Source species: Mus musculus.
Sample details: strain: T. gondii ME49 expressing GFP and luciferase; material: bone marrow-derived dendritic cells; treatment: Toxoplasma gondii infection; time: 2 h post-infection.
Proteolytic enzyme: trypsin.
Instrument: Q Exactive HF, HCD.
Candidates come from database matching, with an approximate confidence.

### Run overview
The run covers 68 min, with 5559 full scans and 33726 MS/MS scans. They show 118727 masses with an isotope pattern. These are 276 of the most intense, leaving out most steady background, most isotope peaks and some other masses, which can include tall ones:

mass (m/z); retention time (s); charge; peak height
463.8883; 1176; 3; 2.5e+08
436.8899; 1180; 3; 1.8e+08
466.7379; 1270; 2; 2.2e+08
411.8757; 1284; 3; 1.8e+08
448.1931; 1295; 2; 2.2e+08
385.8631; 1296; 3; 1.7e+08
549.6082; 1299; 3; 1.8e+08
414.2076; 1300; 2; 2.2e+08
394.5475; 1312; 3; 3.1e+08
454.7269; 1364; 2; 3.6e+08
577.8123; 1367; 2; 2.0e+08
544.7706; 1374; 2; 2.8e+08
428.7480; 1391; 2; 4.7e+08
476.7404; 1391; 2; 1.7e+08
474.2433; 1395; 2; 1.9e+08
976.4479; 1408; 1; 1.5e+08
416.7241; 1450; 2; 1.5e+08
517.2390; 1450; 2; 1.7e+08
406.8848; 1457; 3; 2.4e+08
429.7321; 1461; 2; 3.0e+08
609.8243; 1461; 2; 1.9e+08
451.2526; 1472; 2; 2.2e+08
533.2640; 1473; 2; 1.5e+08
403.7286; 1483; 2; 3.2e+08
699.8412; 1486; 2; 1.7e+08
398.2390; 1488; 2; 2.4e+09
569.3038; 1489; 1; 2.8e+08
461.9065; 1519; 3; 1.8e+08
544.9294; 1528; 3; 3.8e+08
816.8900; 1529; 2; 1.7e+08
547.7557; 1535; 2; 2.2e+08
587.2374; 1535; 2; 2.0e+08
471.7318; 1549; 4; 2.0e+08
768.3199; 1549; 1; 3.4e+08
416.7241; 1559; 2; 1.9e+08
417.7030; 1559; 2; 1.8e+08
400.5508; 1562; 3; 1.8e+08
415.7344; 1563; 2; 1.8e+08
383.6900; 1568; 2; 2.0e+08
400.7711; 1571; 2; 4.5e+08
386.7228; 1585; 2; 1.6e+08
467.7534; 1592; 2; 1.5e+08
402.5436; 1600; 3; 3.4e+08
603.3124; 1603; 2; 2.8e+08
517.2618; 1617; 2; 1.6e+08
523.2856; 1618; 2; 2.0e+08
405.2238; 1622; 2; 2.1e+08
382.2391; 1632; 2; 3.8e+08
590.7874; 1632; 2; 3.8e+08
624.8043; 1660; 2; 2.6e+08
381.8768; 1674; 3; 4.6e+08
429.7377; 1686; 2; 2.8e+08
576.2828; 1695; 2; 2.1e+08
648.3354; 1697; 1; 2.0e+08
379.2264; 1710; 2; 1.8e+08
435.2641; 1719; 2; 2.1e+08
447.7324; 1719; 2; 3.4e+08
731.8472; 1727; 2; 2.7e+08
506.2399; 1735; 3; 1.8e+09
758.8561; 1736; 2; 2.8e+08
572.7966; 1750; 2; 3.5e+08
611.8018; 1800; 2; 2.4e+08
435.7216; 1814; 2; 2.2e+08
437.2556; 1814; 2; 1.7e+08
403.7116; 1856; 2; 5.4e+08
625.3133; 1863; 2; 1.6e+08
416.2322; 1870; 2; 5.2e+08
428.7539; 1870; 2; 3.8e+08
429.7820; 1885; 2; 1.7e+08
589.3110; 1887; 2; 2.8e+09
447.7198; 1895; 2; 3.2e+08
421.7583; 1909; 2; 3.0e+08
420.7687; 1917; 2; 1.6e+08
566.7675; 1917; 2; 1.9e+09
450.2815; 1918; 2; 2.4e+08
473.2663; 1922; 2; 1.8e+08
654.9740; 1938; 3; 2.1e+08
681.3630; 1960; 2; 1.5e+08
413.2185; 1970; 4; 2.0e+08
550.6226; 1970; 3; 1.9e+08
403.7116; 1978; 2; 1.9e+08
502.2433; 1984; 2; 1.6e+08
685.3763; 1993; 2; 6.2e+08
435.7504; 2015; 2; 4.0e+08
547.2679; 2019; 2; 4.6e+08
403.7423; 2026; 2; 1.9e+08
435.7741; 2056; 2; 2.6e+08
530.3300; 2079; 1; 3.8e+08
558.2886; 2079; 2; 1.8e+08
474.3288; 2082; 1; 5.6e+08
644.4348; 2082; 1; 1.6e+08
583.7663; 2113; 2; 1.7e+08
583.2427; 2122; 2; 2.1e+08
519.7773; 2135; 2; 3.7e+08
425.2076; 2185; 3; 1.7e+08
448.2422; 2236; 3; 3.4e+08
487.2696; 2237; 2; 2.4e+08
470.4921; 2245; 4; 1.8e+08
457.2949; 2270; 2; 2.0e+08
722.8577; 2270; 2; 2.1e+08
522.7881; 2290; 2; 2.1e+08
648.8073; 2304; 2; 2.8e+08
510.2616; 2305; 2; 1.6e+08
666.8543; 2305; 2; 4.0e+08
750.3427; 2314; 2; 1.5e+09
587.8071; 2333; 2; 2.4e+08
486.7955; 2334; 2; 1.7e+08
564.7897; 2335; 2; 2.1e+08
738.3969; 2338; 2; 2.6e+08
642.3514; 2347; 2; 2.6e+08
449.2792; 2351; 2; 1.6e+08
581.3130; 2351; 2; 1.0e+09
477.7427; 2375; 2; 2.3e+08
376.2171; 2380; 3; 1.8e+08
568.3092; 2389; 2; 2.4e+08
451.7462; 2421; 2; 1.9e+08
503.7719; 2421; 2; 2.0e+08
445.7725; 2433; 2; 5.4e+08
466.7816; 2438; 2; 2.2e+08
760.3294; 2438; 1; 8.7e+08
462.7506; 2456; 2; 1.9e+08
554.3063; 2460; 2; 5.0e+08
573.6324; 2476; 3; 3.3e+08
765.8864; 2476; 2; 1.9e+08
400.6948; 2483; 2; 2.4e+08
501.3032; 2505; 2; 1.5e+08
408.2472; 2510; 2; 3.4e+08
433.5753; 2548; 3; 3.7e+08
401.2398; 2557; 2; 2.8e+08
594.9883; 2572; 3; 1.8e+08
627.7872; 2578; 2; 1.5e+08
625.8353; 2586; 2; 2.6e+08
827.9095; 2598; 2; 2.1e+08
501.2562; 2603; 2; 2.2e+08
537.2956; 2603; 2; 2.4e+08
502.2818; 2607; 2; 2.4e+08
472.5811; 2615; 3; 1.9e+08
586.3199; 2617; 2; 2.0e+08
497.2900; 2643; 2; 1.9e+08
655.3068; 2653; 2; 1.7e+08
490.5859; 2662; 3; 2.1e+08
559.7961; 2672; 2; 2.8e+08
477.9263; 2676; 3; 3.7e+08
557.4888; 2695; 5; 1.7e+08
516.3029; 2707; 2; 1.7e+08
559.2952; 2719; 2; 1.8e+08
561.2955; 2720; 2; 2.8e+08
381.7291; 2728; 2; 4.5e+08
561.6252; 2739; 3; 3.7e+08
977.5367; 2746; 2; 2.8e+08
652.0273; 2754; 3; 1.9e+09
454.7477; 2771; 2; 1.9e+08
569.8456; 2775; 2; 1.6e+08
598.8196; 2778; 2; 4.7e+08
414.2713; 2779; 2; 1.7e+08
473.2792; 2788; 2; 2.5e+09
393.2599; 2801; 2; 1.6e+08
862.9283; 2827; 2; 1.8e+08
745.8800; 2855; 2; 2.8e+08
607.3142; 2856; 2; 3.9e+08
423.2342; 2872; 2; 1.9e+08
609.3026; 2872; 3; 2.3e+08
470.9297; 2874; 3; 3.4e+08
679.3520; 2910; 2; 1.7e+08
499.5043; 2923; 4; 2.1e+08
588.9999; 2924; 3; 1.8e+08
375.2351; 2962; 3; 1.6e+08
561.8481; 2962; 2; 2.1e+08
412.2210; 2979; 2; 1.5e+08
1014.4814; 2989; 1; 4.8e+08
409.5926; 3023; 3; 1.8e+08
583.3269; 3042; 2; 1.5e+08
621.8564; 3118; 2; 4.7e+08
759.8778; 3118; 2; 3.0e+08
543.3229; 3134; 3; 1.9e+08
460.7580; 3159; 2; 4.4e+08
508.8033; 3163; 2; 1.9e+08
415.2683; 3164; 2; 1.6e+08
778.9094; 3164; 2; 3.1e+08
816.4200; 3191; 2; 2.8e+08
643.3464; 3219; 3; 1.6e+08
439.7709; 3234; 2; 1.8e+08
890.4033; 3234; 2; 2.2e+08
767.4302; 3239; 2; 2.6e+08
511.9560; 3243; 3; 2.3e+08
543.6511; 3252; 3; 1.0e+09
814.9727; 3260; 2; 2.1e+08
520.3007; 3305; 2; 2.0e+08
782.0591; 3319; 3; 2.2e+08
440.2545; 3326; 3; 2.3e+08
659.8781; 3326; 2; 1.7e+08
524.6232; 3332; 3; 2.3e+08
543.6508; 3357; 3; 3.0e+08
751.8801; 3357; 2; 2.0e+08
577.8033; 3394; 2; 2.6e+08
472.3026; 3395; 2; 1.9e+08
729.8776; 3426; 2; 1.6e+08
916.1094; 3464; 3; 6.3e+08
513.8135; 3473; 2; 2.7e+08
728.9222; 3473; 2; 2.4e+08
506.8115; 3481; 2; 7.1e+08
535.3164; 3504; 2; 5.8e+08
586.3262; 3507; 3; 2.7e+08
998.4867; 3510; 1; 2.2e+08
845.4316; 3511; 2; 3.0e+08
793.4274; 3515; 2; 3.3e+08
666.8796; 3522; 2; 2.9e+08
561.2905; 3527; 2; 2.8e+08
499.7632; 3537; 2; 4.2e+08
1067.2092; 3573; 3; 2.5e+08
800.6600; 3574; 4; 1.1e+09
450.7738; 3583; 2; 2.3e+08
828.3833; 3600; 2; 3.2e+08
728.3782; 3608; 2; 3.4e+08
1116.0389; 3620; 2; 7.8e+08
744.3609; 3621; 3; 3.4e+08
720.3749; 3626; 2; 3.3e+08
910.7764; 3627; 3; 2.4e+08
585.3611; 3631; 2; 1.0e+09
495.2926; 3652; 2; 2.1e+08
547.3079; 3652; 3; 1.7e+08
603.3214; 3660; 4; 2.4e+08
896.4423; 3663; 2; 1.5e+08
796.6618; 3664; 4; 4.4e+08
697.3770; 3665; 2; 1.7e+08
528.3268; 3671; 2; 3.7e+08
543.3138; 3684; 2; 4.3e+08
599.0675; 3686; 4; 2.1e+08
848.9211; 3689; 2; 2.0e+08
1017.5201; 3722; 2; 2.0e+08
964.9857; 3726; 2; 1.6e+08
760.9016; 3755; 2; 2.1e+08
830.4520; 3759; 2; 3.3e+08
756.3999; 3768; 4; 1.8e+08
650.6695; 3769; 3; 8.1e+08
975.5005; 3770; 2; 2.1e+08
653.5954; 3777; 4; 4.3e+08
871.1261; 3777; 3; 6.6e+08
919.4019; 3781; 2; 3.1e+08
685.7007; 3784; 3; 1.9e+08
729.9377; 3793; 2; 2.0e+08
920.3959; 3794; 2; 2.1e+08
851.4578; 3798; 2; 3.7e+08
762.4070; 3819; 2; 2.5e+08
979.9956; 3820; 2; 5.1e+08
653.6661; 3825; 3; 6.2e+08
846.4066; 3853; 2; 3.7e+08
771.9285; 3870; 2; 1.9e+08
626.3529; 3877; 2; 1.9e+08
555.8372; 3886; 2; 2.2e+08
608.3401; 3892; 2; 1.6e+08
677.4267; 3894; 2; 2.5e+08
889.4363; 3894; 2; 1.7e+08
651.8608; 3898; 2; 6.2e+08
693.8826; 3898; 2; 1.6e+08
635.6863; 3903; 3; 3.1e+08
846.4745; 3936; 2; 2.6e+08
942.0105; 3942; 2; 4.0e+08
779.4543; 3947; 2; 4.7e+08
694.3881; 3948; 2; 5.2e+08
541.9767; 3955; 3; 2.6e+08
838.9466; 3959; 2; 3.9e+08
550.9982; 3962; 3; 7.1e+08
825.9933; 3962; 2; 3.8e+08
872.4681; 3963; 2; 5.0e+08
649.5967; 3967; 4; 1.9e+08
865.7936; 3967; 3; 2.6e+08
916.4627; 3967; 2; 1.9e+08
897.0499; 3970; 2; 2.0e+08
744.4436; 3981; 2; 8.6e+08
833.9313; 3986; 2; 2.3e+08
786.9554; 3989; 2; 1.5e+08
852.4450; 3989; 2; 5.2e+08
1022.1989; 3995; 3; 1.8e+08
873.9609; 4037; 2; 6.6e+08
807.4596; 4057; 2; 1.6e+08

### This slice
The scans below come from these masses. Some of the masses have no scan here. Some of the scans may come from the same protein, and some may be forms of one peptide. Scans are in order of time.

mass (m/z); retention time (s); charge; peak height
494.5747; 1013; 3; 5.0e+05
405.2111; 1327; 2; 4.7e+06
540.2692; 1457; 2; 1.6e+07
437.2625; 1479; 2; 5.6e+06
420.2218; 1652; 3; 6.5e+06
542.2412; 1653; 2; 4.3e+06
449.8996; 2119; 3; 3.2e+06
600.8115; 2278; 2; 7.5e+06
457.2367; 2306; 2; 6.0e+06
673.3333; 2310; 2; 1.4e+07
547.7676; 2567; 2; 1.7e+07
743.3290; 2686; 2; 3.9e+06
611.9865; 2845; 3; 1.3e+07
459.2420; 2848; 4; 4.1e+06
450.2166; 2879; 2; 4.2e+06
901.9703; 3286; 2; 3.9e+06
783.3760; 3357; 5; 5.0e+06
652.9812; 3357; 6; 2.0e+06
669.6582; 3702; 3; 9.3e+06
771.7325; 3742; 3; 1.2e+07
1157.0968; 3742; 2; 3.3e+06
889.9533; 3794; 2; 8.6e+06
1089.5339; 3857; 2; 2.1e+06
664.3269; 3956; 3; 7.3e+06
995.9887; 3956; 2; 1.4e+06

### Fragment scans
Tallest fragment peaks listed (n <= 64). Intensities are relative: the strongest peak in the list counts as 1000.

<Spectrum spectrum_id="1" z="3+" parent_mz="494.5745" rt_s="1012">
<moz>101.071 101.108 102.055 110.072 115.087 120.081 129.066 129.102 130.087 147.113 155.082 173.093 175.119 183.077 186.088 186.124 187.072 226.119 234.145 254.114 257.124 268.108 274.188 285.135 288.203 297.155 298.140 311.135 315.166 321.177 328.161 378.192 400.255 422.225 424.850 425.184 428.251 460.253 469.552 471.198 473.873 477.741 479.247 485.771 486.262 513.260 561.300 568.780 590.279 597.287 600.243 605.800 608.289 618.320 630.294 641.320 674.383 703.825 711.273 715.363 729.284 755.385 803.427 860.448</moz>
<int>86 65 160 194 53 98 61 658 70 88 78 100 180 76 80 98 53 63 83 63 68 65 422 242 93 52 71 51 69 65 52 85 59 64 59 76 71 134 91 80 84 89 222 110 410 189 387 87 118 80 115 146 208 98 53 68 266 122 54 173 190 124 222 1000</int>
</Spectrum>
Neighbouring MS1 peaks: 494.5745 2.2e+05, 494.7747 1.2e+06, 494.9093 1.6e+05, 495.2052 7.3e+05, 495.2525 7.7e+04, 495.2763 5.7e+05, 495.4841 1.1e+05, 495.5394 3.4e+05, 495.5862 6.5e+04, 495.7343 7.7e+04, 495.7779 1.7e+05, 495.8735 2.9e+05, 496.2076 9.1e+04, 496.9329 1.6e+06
First choice: EAAGQAAQHNSELR
Probability: 0.99
Labelled peaks: 110.072 = immonium H, 513.260 = y9++, 175.119 = y1, 102.055 = a1, 605.800 = y11++, 755.385 = y6, 173.093 = a2, 618.320 = y5, 288.203 = y2, 477.741 = y8++, 568.780 = y10-NH3++, 101.071 = immonium Q, 378.192 = y6++, 597.287 = y11-NH3++, 183.077 = b2-H2O, 257.124 = internal AGQ, 641.320 = y12++, 254.114 = b3-H2O, 328.161 = internal AAGQ, 311.135 = b4-H2O
Likely interfering peptide: KGEITGEVR (2+, m/z 494.77): 186.124 = b2, 274.188 = y2, 315.166 = b3, 428.251 = b4, 460.253 = y4, 561.300 = y5, 674.383 = y6, 715.363 = b7, 803.427 = y7, 860.448 = y8

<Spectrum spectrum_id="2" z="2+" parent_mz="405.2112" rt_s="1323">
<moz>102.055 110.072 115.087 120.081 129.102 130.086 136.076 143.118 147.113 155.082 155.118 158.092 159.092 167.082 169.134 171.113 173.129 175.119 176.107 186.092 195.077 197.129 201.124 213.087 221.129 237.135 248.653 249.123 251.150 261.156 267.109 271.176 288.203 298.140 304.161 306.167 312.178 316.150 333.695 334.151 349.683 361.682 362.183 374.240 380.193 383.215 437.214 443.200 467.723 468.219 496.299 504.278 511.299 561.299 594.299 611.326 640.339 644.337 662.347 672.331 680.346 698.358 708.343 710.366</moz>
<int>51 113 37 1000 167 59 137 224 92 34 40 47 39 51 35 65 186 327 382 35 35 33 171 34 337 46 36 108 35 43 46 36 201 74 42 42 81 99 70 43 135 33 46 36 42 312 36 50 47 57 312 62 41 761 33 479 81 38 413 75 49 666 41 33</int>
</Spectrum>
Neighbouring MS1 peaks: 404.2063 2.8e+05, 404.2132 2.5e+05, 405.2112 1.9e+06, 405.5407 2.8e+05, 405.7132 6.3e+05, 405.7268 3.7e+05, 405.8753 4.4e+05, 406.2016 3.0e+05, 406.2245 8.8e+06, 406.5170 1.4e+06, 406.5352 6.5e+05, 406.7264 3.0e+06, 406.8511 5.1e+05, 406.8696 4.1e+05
First choice: FTGSEIR
Probability: 0.99
Labelled peaks: 120.081 = immonium F, 561.299 = y5, 662.347 = y6, 221.129 = a2, 175.119 = y1, 288.203 = y2, 249.123 = b2, 504.278 = y4, 102.055 = immonium E, 158.092 = y1-NH3, 644.337 = y6-H2O, 271.176 = y2-NH3

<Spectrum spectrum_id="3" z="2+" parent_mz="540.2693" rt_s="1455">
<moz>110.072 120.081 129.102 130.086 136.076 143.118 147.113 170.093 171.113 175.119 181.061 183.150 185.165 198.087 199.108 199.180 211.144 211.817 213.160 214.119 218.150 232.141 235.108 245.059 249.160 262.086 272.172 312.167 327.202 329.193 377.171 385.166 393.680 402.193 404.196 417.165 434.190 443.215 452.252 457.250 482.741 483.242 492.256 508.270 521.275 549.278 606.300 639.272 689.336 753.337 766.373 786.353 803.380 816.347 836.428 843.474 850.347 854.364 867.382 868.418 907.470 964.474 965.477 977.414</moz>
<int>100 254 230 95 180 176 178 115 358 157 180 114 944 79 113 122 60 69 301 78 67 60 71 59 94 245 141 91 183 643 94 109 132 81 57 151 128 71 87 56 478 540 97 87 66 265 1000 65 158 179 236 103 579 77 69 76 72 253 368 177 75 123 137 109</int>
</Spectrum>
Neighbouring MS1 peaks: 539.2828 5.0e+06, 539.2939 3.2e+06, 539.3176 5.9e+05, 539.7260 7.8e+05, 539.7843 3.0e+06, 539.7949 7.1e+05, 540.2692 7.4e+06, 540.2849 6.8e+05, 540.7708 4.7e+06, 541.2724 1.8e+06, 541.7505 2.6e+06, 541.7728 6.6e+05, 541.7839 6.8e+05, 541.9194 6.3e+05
First choice: LVNM[Oxidation]GGYPGR
Probability: 0.99
Labelled peaks: 606.300 = y6, 185.165 = a2, 329.193 = y3, 803.380 = y8-CH4SO, 867.382 = y8, 213.160 = b2, 549.278 = y5, 262.086 = internal M[Oxidation]GG, 327.202 = b3, 136.076 = immonium Y, 753.337 = y7, 689.336 = y7-CH4SO, 175.119 = y1, 434.190 = y8++, 492.256 = y4, 377.171 = y7++, 312.167 = y3-NH3, 508.270 = precursor-CH4SO++, 402.193 = y8-CH4SO++, 850.347 = y8-NH3, 232.141 = y2

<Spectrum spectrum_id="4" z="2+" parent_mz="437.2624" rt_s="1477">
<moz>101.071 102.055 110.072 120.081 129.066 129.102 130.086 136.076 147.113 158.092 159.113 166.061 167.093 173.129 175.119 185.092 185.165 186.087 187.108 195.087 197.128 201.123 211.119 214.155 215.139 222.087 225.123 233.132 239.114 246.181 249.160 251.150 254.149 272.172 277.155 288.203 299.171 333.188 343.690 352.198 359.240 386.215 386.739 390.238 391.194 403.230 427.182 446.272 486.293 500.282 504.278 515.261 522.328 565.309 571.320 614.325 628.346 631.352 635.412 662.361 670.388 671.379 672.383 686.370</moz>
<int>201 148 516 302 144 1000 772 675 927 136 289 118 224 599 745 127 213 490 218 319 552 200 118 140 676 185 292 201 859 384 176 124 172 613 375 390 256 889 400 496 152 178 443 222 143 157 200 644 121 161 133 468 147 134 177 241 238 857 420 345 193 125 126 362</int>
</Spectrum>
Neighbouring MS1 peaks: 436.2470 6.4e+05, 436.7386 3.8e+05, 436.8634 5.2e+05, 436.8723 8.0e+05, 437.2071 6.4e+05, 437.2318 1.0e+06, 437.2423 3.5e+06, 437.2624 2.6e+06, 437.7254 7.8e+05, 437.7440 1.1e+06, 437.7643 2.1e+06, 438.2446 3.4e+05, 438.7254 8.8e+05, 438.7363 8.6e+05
First choice: THLYIVK
Probability: 0.99
Labelled peaks: 129.102 = y1-H2O, 147.113 = y1, 239.114 = b2, 130.086 = y1-NH3, 136.076 = immonium Y, 110.072 = immonium H, 352.198 = b3, 515.261 = b4, 386.739 = y6++, 635.412 = y5, 246.181 = y2, 628.346 = b5, 390.238 = internal LYI, 522.328 = y4, 211.119 = a2

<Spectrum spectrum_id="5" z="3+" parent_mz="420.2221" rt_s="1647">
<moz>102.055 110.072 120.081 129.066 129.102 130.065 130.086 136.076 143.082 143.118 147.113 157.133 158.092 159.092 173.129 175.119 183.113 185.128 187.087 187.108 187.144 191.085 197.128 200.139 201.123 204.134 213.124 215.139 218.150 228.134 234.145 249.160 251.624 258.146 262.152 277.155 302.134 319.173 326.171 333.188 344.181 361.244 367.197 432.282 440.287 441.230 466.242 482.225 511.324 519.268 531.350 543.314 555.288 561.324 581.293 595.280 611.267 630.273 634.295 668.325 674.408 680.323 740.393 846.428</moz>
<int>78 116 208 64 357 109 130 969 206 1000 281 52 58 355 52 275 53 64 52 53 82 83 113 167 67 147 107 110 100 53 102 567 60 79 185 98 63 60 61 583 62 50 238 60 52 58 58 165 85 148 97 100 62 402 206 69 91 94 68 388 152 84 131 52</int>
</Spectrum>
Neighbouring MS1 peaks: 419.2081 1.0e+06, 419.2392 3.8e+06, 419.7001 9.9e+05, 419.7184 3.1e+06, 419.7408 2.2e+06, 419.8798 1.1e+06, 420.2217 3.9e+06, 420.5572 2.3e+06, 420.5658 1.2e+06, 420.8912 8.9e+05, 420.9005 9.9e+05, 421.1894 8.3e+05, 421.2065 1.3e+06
First choice: KPLTANDWASR
Probability: 0.99
Labelled peaks: 333.188 = y3, 159.092 = immonium W, 175.119 = y1, 262.152 = y2, 519.268 = y4, 740.393 = b7, 511.324 = b5, 634.295 = y5, 251.624 = y4-NH3++, 158.092 = y1-NH3, 440.287 = b4

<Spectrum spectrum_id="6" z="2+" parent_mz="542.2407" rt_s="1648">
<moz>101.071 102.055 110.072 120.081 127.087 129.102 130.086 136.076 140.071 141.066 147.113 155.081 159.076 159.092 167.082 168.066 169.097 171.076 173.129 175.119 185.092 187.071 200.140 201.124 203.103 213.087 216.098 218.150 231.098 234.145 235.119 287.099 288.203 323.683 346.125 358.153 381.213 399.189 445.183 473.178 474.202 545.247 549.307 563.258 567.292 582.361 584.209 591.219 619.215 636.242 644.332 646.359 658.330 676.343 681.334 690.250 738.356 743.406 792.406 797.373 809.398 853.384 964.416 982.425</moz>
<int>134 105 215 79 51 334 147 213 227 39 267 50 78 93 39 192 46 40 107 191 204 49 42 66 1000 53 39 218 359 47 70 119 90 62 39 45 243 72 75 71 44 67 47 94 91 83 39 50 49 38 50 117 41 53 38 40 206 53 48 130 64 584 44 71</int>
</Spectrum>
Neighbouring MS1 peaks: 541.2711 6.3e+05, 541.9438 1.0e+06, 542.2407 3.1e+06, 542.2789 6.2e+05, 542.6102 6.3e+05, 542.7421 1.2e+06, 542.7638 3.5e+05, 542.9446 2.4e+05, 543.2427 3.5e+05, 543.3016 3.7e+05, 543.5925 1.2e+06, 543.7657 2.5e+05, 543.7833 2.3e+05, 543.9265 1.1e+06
First choice: TEDGNWYAK
Probability: 0.99
Labelled peaks: 203.103 = a2, 853.384 = y7, 231.098 = b2, 129.102 = y1-H2O, 147.113 = y1, 381.213 = y3, 218.150 = y2, 136.076 = immonium Y, 738.356 = y6, 130.086 = y1-NH3, 287.099 = internal DGN, 102.055 = immonium E, 159.092 = immonium W, 567.292 = y4, 473.178 = internal DGNW, 982.425 = y8, 201.124 = y2-NH3, 213.087 = b2-H2O, 358.153 = internal GNW, 964.416 = y8-H2O, 200.140 = y2-H2O, 346.125 = b3, 681.334 = y5

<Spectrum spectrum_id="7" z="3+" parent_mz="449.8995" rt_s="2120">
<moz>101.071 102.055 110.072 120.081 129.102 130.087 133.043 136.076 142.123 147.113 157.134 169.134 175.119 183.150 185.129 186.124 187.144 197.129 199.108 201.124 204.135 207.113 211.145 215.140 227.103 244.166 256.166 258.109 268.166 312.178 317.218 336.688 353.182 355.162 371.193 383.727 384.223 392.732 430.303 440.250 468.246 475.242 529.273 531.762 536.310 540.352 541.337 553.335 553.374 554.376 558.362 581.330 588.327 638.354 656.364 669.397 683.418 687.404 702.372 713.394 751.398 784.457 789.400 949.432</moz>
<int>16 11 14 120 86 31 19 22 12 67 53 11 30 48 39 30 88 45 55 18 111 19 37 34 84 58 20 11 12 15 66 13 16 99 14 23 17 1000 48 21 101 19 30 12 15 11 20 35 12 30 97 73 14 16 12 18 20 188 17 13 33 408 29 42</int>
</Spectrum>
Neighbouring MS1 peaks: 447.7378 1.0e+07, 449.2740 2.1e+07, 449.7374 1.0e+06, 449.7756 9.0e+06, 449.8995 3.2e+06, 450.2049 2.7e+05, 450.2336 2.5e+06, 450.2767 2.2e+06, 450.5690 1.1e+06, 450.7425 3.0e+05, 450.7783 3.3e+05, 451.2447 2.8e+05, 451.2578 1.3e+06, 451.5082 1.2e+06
First choice: LATLC[Carbamidomethyl]SNLYHR
Probability: 0.90
Labelled peaks: 157.134 = a2, 949.432 = y7, 185.129 = b2, 175.119 = y1, 789.400 = y6, 136.076 = immonium Y, 475.242 = y3, 133.043 = immonium C(cam), 702.372 = y5, 312.178 = y2, 110.072 = immonium H, 588.327 = y4, 531.762 = y8++, 268.166 = b3-H2O

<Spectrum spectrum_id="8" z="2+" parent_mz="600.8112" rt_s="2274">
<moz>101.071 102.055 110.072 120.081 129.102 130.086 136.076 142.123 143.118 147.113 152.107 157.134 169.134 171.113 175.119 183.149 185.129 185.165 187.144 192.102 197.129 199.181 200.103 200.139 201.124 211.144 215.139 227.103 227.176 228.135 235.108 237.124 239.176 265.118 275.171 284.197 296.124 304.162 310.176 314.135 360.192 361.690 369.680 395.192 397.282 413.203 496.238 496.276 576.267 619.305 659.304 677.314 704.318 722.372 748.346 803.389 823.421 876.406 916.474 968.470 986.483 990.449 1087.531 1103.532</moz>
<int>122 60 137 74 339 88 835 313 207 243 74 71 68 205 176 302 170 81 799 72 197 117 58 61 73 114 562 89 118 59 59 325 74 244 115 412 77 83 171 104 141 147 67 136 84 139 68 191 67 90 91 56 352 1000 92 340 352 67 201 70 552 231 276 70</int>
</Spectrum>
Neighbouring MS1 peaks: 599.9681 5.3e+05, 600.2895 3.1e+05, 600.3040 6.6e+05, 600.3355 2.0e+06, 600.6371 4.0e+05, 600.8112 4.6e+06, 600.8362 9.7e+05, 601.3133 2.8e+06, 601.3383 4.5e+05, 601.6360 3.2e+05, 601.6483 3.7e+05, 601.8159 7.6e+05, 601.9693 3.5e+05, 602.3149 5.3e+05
First choice: ITYTPESVYK
Probability: 0.99
Labelled peaks: 722.372 = y6, 136.076 = immonium Y, 187.144 = a2, 215.139 = b2, 986.483 = y8, 823.421 = y7, 129.102 = y1-H2O, 237.124 = internal TY-CO, 1087.531 = y9, 265.118 = internal TY, 147.113 = y1, 197.129 = b2-H2O, 496.276 = y4, 310.176 = y2, 361.690 = y6++, 360.192 = b3-H2O, 413.203 = internal PESV, 314.135 = internal PES, 227.103 = internal PE, 130.086 = y1-NH3, 304.162 = y5-H2O++, 296.124 = internal PES-H2O, 968.470 = y8-H2O, 576.267 = internal PESVY, 102.055 = immonium E

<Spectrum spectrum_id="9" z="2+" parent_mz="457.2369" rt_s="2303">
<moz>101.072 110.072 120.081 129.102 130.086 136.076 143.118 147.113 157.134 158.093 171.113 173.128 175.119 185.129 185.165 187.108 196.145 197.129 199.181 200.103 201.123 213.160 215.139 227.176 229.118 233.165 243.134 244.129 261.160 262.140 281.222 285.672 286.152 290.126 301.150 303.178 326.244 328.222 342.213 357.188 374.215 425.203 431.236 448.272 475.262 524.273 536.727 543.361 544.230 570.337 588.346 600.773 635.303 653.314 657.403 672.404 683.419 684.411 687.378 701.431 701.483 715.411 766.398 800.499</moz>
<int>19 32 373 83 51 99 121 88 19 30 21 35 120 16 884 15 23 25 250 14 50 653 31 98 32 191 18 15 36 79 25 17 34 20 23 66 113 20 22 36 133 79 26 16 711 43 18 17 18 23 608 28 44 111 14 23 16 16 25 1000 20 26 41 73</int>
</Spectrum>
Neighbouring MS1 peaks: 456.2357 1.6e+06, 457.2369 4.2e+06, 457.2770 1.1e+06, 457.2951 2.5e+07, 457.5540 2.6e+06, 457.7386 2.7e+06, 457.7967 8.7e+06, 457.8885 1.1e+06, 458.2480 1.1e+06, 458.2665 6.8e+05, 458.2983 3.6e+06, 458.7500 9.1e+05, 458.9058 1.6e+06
First choice: FLEVYDK
Probability: 0.99
Labelled peaks: 120.081 = immonium F, 233.165 = a2, 653.314 = y5, 136.076 = immonium Y, 147.113 = y1, 129.102 = y1-H2O, 262.140 = y2, 425.203 = y3, 130.086 = y1-NH3, 635.303 = y5-H2O, 524.273 = y4, 766.398 = y6, 261.160 = b2, 244.129 = y2-H2O
Likely interfering peptide: LVIITAGAR (2+, m/z 457.30): 175.119 = y1, 213.160 = b2, 303.178 = y3, 326.244 = b3, 374.215 = y4, 475.262 = y5, 588.346 = y6, 701.431 = y7, 800.499 = y8

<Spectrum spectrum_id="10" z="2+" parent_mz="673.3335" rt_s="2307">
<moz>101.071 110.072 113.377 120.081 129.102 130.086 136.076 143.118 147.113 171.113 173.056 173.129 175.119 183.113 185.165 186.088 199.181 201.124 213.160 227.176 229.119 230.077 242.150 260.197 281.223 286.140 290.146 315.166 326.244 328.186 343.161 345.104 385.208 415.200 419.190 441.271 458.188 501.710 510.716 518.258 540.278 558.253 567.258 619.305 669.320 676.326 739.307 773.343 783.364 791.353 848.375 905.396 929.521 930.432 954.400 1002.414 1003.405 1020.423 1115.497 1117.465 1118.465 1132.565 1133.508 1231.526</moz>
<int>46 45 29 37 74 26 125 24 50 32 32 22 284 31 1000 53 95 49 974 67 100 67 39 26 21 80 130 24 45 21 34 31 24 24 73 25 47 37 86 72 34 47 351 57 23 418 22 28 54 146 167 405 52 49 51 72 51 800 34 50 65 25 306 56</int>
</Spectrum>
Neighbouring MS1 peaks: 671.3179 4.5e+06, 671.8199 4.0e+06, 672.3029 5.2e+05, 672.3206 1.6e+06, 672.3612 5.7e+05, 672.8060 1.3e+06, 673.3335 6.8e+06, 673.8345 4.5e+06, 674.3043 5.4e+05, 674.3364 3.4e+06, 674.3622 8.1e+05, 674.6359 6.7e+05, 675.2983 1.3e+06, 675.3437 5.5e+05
First choice: unassigned

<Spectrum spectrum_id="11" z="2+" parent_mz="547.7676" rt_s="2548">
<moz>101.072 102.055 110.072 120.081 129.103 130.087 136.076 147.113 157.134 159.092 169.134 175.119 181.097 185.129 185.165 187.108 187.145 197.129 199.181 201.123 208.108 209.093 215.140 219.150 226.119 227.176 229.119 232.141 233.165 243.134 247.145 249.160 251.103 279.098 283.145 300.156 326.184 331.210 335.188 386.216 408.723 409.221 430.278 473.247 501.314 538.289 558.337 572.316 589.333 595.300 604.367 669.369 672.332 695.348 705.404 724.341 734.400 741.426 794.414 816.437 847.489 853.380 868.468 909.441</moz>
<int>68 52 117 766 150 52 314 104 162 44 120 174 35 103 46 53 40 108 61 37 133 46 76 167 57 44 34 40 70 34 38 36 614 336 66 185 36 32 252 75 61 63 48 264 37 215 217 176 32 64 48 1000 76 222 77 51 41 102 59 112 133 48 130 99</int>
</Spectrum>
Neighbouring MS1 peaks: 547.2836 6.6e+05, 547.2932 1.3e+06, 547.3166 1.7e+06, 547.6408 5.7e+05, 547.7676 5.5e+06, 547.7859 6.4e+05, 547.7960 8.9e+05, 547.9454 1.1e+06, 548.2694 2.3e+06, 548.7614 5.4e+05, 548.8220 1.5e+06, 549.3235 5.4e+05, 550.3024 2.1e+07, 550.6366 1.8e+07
First choice: DYFPVSPNR
Probability: 0.99
Labelled peaks: 669.369 = y6, 120.081 = immonium F, 251.103 = a2, 279.098 = b2, 136.076 = immonium Y, 473.247 = y4, 335.188 = y6++, 572.316 = y5, 175.119 = y1, 169.134 = internal PV-CO, 816.437 = y7, 197.129 = internal PV, 386.216 = y3, 409.221 = y7++ isotope, 408.723 = y7++, 187.108 = internal VS, 326.184 = y6-H2O++

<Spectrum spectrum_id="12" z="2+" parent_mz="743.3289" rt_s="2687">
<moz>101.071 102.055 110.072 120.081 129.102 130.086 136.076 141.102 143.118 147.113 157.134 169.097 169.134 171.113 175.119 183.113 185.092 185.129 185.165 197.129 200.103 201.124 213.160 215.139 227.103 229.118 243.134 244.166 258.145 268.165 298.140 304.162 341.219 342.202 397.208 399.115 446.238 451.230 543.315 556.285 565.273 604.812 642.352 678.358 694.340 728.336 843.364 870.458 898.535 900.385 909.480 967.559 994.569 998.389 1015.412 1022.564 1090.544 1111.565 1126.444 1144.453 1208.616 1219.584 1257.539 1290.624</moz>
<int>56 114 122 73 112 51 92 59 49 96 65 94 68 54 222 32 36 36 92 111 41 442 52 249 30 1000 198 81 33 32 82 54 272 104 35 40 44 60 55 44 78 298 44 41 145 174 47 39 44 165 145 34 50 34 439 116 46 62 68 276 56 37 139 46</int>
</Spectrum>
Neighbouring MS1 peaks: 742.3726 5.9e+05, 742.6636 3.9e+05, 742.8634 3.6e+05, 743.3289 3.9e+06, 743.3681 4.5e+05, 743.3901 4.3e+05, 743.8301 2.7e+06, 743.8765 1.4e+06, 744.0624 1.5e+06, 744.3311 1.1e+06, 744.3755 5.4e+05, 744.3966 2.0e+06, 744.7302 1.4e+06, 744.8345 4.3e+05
First choice: VEIEN[Deamidated]GDYNFER
Probability: 0.99
Labelled peaks: 229.118 = b2, 201.124 = a2, 1015.412 = y8, 1144.453 = y9, 215.139 = internal EI-CO, 175.119 = y1, 243.134 = internal EI, 728.336 = y5, 900.385 = y7, 1257.539 = y10, 102.055 = immonium E, 342.202 = b3, 136.076 = immonium Y, 565.273 = y4, 120.081 = immonium F, 1126.444 = y9-H2O, 451.230 = y3, 304.162 = y2, 843.364 = y6, 998.389 = y8-NH3

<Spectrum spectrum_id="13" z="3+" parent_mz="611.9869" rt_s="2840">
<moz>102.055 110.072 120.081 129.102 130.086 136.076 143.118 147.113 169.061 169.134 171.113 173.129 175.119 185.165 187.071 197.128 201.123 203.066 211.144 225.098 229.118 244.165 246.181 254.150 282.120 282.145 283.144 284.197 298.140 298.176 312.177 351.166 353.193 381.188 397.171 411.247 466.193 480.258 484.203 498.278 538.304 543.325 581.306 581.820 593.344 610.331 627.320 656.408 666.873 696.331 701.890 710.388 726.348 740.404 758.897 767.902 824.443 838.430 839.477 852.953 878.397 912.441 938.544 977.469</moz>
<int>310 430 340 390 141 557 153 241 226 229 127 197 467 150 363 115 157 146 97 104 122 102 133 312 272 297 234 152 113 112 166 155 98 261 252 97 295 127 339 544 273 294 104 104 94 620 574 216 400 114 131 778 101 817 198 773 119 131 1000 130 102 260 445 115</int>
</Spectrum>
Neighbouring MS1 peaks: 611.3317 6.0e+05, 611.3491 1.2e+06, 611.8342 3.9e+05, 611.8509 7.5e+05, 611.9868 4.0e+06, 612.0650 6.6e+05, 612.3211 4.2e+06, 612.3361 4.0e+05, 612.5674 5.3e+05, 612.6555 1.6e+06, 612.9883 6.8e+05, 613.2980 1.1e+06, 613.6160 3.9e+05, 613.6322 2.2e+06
First choice: EGLDSLGSHVVLESVHR
Probability: 0.99
Labelled peaks: 839.477 = y7, 740.404 = y6, 710.388 = y13++, 767.902 = y14++, 610.331 = y11++, 627.320 = y5, 498.278 = y4, 175.119 = y1, 938.544 = y8, 110.072 = immonium H, 666.873 = y12++, 187.071 = b2, 484.203 = b5-H2O, 102.055 = a1, 282.145 = b3-H2O, 538.304 = y9++, 282.120 = internal GSH, 381.188 = internal GSHV, 397.171 = b4-H2O, 169.061 = b2-H2O, 758.897 = y14-H2O++, 173.129 = internal SL-CO, 312.177 = y2, 201.123 = internal SL, 143.118 = internal GL-CO, 203.066 = internal DS, 852.953 = y16++, 171.113 = internal GL, 229.118 = internal LD, 824.443 = y15++, 977.469 = b10-H2O, 225.098 = internal SH, 581.820 = y10++, 878.397 = b9-H2O, 411.247 = y3

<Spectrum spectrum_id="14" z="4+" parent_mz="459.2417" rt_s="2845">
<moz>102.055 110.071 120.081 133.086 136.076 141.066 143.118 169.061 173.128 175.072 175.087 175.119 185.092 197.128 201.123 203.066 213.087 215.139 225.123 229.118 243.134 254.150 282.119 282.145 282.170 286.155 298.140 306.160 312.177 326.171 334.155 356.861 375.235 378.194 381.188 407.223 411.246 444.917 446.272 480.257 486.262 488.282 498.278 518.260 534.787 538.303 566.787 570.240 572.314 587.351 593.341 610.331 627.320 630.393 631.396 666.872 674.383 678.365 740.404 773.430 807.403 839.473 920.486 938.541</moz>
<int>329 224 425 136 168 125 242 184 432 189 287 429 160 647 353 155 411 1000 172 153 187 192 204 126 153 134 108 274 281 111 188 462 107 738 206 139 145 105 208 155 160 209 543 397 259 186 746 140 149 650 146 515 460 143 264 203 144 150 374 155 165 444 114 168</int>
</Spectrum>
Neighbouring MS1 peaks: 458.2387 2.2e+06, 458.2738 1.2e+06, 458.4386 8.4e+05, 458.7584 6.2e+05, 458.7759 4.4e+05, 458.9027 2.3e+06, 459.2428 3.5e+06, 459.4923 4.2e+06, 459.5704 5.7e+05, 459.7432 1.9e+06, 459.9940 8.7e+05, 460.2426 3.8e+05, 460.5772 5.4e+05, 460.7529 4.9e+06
The same neutral mass as scan 13, in a different charge state and at about the same time. Recurring here: that scan's y4, y5, y6, y7, y8, y9++, y11++ and y12++.
First choice: EGLDSLGSHVVLESVHR
Probability: 0.99
Labelled peaks: 498.278 = y4, 610.331 = y11++, 627.320 = y5, 839.473 = y7, 175.119 = y1, 740.404 = y6, 102.055 = a1, 312.177 = y2, 110.071 = immonium H, 381.188 = internal GSHV, 282.119 = internal GSH, 666.872 = y12++, 538.303 = y9++, 169.061 = b2-H2O, 938.541 = y8, 411.246 = y3, 407.223 = y11+++, 282.145 = b3-H2O, 444.917 = y12+++

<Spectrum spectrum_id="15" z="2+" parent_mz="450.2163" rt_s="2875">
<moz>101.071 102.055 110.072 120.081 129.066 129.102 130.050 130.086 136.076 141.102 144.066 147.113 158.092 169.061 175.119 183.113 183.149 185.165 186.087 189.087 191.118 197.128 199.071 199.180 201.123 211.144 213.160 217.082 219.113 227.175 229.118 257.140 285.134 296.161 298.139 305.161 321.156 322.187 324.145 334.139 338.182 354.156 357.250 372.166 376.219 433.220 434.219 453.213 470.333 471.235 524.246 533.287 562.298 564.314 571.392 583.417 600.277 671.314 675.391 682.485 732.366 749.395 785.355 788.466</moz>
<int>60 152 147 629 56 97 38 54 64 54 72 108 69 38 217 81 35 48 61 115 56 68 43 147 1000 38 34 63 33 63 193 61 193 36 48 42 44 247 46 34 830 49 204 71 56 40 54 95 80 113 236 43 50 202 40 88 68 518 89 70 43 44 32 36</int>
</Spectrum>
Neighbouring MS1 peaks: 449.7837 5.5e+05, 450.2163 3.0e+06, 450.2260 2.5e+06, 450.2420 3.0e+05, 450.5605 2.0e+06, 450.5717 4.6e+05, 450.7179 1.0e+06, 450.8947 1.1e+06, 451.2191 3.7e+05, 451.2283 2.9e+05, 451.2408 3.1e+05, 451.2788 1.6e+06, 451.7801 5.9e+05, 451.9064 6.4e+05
First choice: DLFADYR
Probability: 0.98
Labelled peaks: 201.123 = a2, 338.182 = y2, 120.081 = immonium F, 671.314 = y5, 524.246 = y4, 175.119 = y1, 229.118 = b2, 453.213 = y3, 158.092 = y1-NH3, 136.076 = immonium Y, 191.118 = internal FA-CO, 321.156 = y2-NH3, 334.139 = internal FAD, 219.113 = internal FA
Likely interfering peptide: HFSVEGQLEFR (3+, m/z 450.23): 285.134 = b2, 322.187 = y2, 372.166 = b3, 471.235 = b4, 564.314 = y4, 600.277 = b5, 749.395 = y6, 785.355 = b7

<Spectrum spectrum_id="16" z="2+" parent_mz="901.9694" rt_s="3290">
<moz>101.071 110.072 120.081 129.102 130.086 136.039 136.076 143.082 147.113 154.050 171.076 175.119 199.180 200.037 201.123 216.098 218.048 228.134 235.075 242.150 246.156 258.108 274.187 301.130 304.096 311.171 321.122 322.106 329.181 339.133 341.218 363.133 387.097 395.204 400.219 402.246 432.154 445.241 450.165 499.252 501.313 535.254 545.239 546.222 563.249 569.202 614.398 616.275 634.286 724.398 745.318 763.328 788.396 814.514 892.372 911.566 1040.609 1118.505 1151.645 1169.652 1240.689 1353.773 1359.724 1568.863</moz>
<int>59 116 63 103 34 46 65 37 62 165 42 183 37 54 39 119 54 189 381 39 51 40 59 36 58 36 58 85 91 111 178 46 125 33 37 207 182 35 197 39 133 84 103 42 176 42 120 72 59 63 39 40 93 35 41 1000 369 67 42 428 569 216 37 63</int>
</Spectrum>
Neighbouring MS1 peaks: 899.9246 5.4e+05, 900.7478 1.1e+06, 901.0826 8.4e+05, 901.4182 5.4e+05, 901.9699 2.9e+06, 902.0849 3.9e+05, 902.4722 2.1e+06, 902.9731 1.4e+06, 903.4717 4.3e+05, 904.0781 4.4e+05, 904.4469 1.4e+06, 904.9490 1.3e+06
First choice: SM[Oxidation]SQLAEEPSLLVQVR
Probability: 0.99
Labelled peaks: 911.566 = y8, 1240.689 = y11, 1169.652 = y10, 235.075 = b2, 1040.609 = y9, 1353.773 = y12, 402.246 = y3, 450.165 = b4, 228.134 = internal VQ, 175.119 = y1, 432.154 = b4-H2O, 341.218 = internal LVQ, 563.249 = b5, 501.313 = y4, 614.398 = y5, 216.098 = internal SQ, 545.239 = b5-H2O, 329.181 = internal SQL, 322.106 = b3, 535.254 = a5, 616.275 = b6-H2O, 1568.863 = y14, 634.286 = b6, 274.187 = y2, 101.071 = immonium Q, 304.096 = b3-H2O, 363.133 = internal M[Oxidation]SQ, 546.222 = b5-NH3, 171.076 = b2-CH4SO, 1151.645 = y10-H2O, 892.372 = b8, 763.328 = b7, 258.108 = b3-CH4SO, 242.150 = internal QL, 201.123 = internal SL, 499.252 = b5-CH4SO, 745.318 = b7-H2O, 400.219 = internal SQLA, 311.171 = internal SQL-H2O, 814.514 = y7

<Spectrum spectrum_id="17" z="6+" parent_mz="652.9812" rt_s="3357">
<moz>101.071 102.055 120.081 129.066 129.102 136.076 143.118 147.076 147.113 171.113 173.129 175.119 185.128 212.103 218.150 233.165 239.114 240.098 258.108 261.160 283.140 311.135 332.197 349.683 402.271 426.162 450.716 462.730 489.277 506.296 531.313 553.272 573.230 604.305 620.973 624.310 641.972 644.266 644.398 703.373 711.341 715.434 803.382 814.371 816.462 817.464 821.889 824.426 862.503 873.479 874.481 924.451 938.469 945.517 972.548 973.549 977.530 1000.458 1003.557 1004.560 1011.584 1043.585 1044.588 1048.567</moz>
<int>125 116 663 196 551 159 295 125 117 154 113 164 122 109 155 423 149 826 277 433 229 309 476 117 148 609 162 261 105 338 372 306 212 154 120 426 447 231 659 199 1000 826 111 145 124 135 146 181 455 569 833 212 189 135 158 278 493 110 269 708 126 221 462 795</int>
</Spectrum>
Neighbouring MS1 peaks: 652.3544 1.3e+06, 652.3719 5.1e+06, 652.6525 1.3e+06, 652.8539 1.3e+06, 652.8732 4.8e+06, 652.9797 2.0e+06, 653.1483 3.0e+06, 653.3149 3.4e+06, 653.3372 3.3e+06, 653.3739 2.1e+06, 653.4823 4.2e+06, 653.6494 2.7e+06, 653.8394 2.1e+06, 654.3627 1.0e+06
First choice: THSDSKPYGPTSVGLDFSLPGM[Oxidation]EHVYGIPEHADSLR
Probability: 0.60
Other contenders: something unlisted (0.40)
Labelled peaks: 120.081 = immonium F, 641.972 = y17+++, 462.730 = y8++, 924.451 = y8, 175.119 = y1, 136.076 = immonium Y, 239.114 = b2, 821.889 = b16++, 349.683 = y6++, 102.055 = immonium E, 803.382 = y14-NH3++
Likely interfering peptide: EQADFAIEALAK (2+, m/z 653.34): 147.113 = y1, 218.150 = y2, 258.108 = b2, 402.271 = y4, 531.313 = y5, 644.398 = y6, 715.434 = y7, 862.503 = y8, 977.530 = y9, 1048.567 = y10

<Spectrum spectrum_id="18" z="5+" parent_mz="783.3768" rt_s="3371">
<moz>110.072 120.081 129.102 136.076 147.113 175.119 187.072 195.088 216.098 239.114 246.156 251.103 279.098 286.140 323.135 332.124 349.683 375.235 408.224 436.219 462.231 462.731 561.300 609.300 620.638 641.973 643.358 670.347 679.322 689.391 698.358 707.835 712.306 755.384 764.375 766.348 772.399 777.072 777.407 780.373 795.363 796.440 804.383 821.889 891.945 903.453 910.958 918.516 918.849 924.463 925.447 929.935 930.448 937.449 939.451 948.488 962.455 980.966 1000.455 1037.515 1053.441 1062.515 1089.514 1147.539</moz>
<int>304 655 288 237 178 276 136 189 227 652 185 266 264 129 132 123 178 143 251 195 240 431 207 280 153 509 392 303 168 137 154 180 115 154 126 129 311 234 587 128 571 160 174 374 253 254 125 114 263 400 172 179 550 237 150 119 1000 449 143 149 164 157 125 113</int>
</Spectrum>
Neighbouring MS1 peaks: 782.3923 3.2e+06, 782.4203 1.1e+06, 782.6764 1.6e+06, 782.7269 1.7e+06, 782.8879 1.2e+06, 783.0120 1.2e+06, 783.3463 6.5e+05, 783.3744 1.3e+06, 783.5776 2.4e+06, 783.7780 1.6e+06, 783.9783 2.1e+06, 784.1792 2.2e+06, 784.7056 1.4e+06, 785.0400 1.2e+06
First choice: THSDSKPYGPTSVGLDFSLPGM[Oxidation]EHVYGIPEHADSLR
Probability: 0.90
Labelled peaks: 962.455 = y17++, 120.081 = immonium F, 239.114 = b2, 641.973 = y17+++, 462.731 = y8++, 924.463 = y8, 821.889 = b16++, 110.072 = immonium H, 175.119 = y1, 136.076 = immonium Y, 561.300 = y5, 707.835 = b14++, 929.935 = b18-H2O++, 349.683 = y6++, 679.322 = b13++, 1062.515 = y19++, 698.358 = y6, 375.235 = y3, 187.072 = internal AD, 286.140 = internal PTS, 764.375 = b15++
Likely interfering peptide: AFVHWYVGEGM[Oxidation]EEGEFSEAR (3+, m/z 782.68): 246.156 = y2, 462.231 = y4, 609.300 = y5, 795.363 = y7, 804.383 = b6, 903.453 = b7, 1089.514 = b9

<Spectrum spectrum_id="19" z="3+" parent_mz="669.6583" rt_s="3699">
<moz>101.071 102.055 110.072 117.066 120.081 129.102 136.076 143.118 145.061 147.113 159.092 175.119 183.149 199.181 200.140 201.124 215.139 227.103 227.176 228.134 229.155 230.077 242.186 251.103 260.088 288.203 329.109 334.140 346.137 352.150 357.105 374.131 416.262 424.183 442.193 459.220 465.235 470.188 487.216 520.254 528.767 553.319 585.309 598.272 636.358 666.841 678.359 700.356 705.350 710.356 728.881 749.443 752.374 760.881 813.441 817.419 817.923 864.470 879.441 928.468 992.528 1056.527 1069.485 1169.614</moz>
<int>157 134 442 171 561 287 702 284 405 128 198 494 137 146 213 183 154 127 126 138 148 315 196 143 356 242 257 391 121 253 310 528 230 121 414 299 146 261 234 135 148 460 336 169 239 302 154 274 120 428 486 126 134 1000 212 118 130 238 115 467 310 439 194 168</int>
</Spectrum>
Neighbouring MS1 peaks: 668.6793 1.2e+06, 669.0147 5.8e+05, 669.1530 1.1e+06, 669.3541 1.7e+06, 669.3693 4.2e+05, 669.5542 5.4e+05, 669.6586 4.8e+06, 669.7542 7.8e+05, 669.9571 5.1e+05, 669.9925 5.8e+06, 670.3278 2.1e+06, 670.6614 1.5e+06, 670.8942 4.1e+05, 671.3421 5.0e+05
First choice: SGDNITSYLQDIM[Oxidation]HQIR
Probability: 0.99
Labelled peaks: 760.881 = y12++, 136.076 = immonium Y, 374.131 = b4, 175.119 = y1, 728.881 = y12-CH4SO++, 928.468 = y7, 553.319 = y4, 110.072 = immonium H, 1056.527 = y8, 710.356 = y11++, 145.061 = b2, 334.140 = internal TSY-H2O, 260.088 = b3, 585.309 = y9++, 230.077 = internal DN, 992.528 = y8-CH4SO, 357.105 = b4-NH3, 666.841 = y10++, 459.220 = a5, 700.356 = y5, 470.188 = b5-NH3, 352.150 = internal TSY, 288.203 = y2, 636.358 = y5-CH4SO, 864.470 = y7-CH4SO, 487.216 = b5, 416.262 = y3, 200.140 = internal NI-CO, 813.441 = y6, 117.066 = a2, 1169.614 = y9, 101.071 = immonium Q, 678.359 = y11-CH4SO++, 215.139 = internal IT, 528.767 = y8++, 465.235 = internal ITSY, 251.103 = internal SY, 228.134 = internal NI, 520.254 = y8-NH3++, 752.374 = y12-NH3++, 817.923 = y13++ isotope, 749.443 = y6-CH4SO, 346.137 = a4, 817.419 = y13++

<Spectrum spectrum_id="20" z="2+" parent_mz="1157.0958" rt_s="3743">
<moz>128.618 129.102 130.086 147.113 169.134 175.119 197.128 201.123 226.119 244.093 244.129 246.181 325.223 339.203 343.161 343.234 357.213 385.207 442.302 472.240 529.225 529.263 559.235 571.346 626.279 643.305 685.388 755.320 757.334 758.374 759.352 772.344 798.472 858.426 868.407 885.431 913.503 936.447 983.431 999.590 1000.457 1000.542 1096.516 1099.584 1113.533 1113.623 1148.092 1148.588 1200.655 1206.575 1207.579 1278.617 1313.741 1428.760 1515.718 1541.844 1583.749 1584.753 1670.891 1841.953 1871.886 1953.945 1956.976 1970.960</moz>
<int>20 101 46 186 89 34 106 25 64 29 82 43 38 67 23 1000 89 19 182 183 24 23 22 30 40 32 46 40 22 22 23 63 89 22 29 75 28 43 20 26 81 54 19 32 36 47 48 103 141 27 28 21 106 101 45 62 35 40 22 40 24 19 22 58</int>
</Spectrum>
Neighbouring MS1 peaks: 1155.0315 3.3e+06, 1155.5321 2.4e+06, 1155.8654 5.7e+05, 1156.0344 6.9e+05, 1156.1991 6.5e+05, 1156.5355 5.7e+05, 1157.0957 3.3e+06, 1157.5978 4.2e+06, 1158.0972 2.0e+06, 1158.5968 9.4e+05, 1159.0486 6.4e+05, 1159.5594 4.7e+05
First choice: DKLDGNELDLSLSDLNEVPVK
Probability: 0.99
Labelled peaks: 343.234 = y3, 147.113 = y1, 472.240 = b4, 442.302 = y4, 1200.655 = y11, 1313.741 = y12, 197.128 = internal VP, 1148.588 = precursor-NH3++, 1428.760 = y13, 129.102 = y1-H2O, 357.213 = b3, 169.134 = internal VP-CO, 798.472 = y7, 244.129 = b2, 1000.457 = b9, 885.431 = b8, 339.203 = b3-H2O, 226.119 = b2-H2O, 772.344 = b7, 1541.844 = y14, 1970.960 = b18, 1148.092 = precursor-H2O++, 1113.623 = y10, 130.086 = y1-NH3, 685.388 = y6, 1515.718 = b14, 936.447 = b17++, 246.181 = y2, 755.320 = b7-NH3, 1841.953 = y17, 626.279 = b6-NH3, 325.223 = y3-H2O, 1113.533 = b10, 1099.584 = y20++, 643.305 = b6, 571.346 = y5, 244.093 = internal NE, 868.407 = b8-NH3, 913.503 = y8, 201.123 = internal LS, 1871.886 = b17, 343.161 = internal DLN, 529.263 = b5, 1956.976 = y18, 1670.891 = y15, 983.431 = b9-NH3, 1953.945 = b18-NH3, 1096.516 = b10-NH3

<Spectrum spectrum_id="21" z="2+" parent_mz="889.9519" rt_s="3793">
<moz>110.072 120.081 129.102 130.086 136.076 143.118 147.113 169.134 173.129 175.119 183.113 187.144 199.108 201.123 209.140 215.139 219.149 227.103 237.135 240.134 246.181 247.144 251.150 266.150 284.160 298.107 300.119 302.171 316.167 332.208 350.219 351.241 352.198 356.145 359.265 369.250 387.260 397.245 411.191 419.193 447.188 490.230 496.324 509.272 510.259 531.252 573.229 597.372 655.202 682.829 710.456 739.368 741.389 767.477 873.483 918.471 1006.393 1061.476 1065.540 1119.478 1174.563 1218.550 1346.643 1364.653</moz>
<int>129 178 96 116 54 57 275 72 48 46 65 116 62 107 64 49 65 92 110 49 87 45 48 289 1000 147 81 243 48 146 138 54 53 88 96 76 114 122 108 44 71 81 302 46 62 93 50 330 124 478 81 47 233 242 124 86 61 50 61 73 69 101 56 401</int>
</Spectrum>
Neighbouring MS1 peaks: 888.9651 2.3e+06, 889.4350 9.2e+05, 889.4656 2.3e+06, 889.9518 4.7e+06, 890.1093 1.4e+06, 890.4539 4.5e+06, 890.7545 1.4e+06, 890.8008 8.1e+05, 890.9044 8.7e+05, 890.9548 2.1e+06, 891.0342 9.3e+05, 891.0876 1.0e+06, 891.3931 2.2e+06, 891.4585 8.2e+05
First choice: LSTLPSDFC[Trioxidation]GLTHLVK
Probability: 0.90
Labelled peaks: 284.160 = b3-H2O, 682.829 = y12++, 1364.653 = y12, 597.372 = y5, 496.324 = y4, 147.113 = y1, 302.171 = b3, 767.477 = y7, 120.081 = immonium F, 350.219 = internal HLV, 110.072 = immonium H, 655.202 = internal PSDFC[Trioxidation]G, 397.245 = b4-H2O, 187.144 = internal TL-CO, 130.086 = y1-NH3, 201.123 = b2, 129.102 = y1-H2O, 359.265 = y3, 246.181 = y2, 918.471 = y8, 300.119 = internal PSD, 710.456 = y6, 447.188 = internal PSDF, 183.113 = b2-H2O, 1065.540 = y9, 1346.643 = y12-H2O, 352.198 = internal LTH, 215.139 = internal TL, 173.129 = a2, 251.150 = internal HL, 739.368 = y13++

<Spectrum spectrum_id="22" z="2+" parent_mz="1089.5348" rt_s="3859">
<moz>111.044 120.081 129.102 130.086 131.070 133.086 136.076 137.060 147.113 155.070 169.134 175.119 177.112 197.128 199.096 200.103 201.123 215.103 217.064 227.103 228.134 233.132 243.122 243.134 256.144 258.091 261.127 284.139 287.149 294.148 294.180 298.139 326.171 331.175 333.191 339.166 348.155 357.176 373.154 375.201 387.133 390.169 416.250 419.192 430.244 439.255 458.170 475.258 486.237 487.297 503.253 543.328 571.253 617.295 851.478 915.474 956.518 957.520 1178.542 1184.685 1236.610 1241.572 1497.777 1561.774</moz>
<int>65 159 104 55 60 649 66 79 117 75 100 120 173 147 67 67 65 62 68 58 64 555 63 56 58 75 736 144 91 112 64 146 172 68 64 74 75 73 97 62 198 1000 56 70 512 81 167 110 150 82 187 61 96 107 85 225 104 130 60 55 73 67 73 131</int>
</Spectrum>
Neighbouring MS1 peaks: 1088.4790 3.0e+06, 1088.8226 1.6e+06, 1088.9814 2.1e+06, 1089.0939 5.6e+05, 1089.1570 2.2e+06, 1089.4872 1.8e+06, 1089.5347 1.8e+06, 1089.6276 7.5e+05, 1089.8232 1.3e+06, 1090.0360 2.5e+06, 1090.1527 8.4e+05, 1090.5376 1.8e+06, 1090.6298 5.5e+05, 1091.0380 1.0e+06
First choice: M[Oxidation]IEINPDLSSFPQM[Oxidation]IPWK
Probability: 0.99
Labelled peaks: 390.169 = b3, 261.127 = b2, 233.132 = a2, 430.244 = y3, 915.474 = y7, 503.253 = b4, 326.171 = b3-CH4SO, 120.081 = immonium F, 486.237 = internal PQM[Oxidation]I, 197.128 = b2-CH4SO, 284.139 = internal PW, 1561.774 = y13, 147.113 = y1, 475.258 = a4, 617.295 = b5, 129.102 = y1-H2O, 373.154 = internal PQM[Oxidation], 851.478 = y7-CH4SO, 439.255 = b4-CH4SO, 339.166 = internal EIN-H2O, 357.176 = internal EIN, 1236.610 = y10, 1497.777 = y13-CH4SO, 419.192 = internal SSFP, 201.123 = internal LS, 228.134 = internal IN, 333.191 = y2, 543.328 = y4, 256.144 = internal PW-CO, 243.134 = internal IE, 130.086 = y1-NH3

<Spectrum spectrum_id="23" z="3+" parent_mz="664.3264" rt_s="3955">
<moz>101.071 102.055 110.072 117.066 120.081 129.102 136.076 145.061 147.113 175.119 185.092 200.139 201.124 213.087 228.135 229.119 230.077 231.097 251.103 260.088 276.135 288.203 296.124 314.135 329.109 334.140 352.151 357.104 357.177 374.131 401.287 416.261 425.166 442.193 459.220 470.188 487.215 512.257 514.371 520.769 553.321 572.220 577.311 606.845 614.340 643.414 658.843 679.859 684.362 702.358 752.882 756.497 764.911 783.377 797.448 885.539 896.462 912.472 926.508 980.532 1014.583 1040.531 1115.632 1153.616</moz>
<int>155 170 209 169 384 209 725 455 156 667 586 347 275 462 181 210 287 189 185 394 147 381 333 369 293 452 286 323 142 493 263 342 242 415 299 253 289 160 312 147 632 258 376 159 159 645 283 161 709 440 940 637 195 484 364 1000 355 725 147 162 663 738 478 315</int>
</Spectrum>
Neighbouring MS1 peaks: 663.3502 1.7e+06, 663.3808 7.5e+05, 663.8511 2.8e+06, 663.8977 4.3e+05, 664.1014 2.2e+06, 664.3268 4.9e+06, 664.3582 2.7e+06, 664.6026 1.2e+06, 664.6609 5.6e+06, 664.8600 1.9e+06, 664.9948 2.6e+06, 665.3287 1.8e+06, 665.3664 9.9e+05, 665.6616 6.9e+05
Against scan 19, the neutral mass is about 16.00 Da lighter. Shared peaks include that scan's b2, b3, b4, b5, y1, y2, y3 and y4. Moved by the same mass, divided by the ion's charge: scan 19's y5 to 684.362, y6 to 797.448, y7 to 912.472, y8 to 1040.531, y8++ to 520.769.
First choice: SGDNITSYLQDIMHQIR
Probability: 0.99
Labelled peaks: 752.882 = y12++, 1040.531 = y8, 136.076 = immonium Y, 912.472 = y7, 684.362 = y5, 175.119 = y1, 553.321 = y4, 374.131 = b4, 145.061 = b2, 334.140 = internal TSY-H2O, 702.358 = y11++, 260.088 = b3, 288.203 = y2, 577.311 = y9++, 797.448 = y6, 200.139 = internal NI-CO, 416.261 = y3, 357.104 = b4-NH3, 1153.616 = y9, 459.220 = a5, 487.215 = b5, 230.077 = internal DN, 352.151 = internal TSY, 658.843 = y10++, 201.124 = internal DI-CO, 470.188 = b5-NH3, 229.119 = internal DI, 110.072 = immonium H, 251.103 = internal SY, 228.135 = internal NI, 117.066 = a2, 512.257 = y8-NH3++, 101.071 = immonium Q, 520.769 = y8++, 357.177 = internal LQD
Likely interfering peptide: DPTEEIEILLR (2+, m/z 664.36): 213.087 = b2, 314.135 = b3, 401.287 = y3, 514.371 = y4, 572.220 = b5, 643.414 = y5, 756.497 = y6, 885.539 = y7, 1014.583 = y8, 1115.632 = y9

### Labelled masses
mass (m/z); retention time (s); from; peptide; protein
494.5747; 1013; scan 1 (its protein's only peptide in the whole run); EAAGQAAQHNSELR; Gcc2 (rests on one peptide)
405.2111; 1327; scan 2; FTGSEIR; Uqcrc1 (or a close relative)
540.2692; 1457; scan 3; LVNM[Oxidation]GGYPGR; Slfn5
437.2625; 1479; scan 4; THLYIVK; Slfn5
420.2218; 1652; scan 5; KPLTANDWASR; Slfn5
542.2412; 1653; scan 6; TEDGNWYAK; Slfn5
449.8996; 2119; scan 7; LATLC[Carbamidomethyl]SNLYHR; Slfn5
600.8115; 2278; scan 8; ITYTPESVYK; Slfn5
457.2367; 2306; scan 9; FLEVYDK; Slfn5
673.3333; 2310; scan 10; not assigned; -
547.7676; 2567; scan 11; DYFPVSPNR; Slfn5
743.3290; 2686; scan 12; VEIEN[Deamidated]GDYNFER; Slfn5
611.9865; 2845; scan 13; EGLDSLGSHVVLESVHR; Slfn5
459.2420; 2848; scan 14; EGLDSLGSHVVLESVHR; Slfn5
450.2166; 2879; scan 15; DLFADYR; Slfn5
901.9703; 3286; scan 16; SM[Oxidation]SQLAEEPSLLVQVR; Slfn5
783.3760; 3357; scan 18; THSDSKPYGPTSVGLDFSLPGM[Oxidation]EHVYGIPEHADSLR; Ganab
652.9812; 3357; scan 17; THSDSKPYGPTSVGLDFSLPGM[Oxidation]EHVYGIPEHADSLR (uncertain); Ganab, if the peptide is right
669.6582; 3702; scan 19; SGDNITSYLQDIM[Oxidation]HQIR; Slfn5
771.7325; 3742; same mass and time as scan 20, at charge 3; DKLDGNELDLSLSDLNEVPVK; Lrrc59
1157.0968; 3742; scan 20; DKLDGNELDLSLSDLNEVPVK; Lrrc59
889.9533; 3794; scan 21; LSTLPSDFC[Trioxidation]GLTHLVK; Lrrc59
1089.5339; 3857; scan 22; M[Oxidation]IEINPDLSSFPQM[Oxidation]IPWK; Slfn5
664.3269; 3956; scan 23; SGDNITSYLQDIMHQIR; Slfn5
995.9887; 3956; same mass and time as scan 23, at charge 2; SGDNITSYLQDIMHQIR; Slfn5

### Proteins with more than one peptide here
- Scans 3, 4, 5, 6, 7, 8, 9, 11, 12, 13, 14, 15, 16, 19, 22 and 23: 14 peptides of Schlafen family member 5 (Slfn5, Q8CBA2). These scans cover residues 60-71, 111-121, 276-282, 317-345, 372-397, 474-483, 650-658, 708-724, 808-840 and 875-881 of its 884 residues.
- Scans 20 and 21: 2 peptides of Leucine-rich repeat-containing protein 59 (Lrrc59, Q922Q8). These scans cover residues 13-33 and 51-66 of its 307 residues.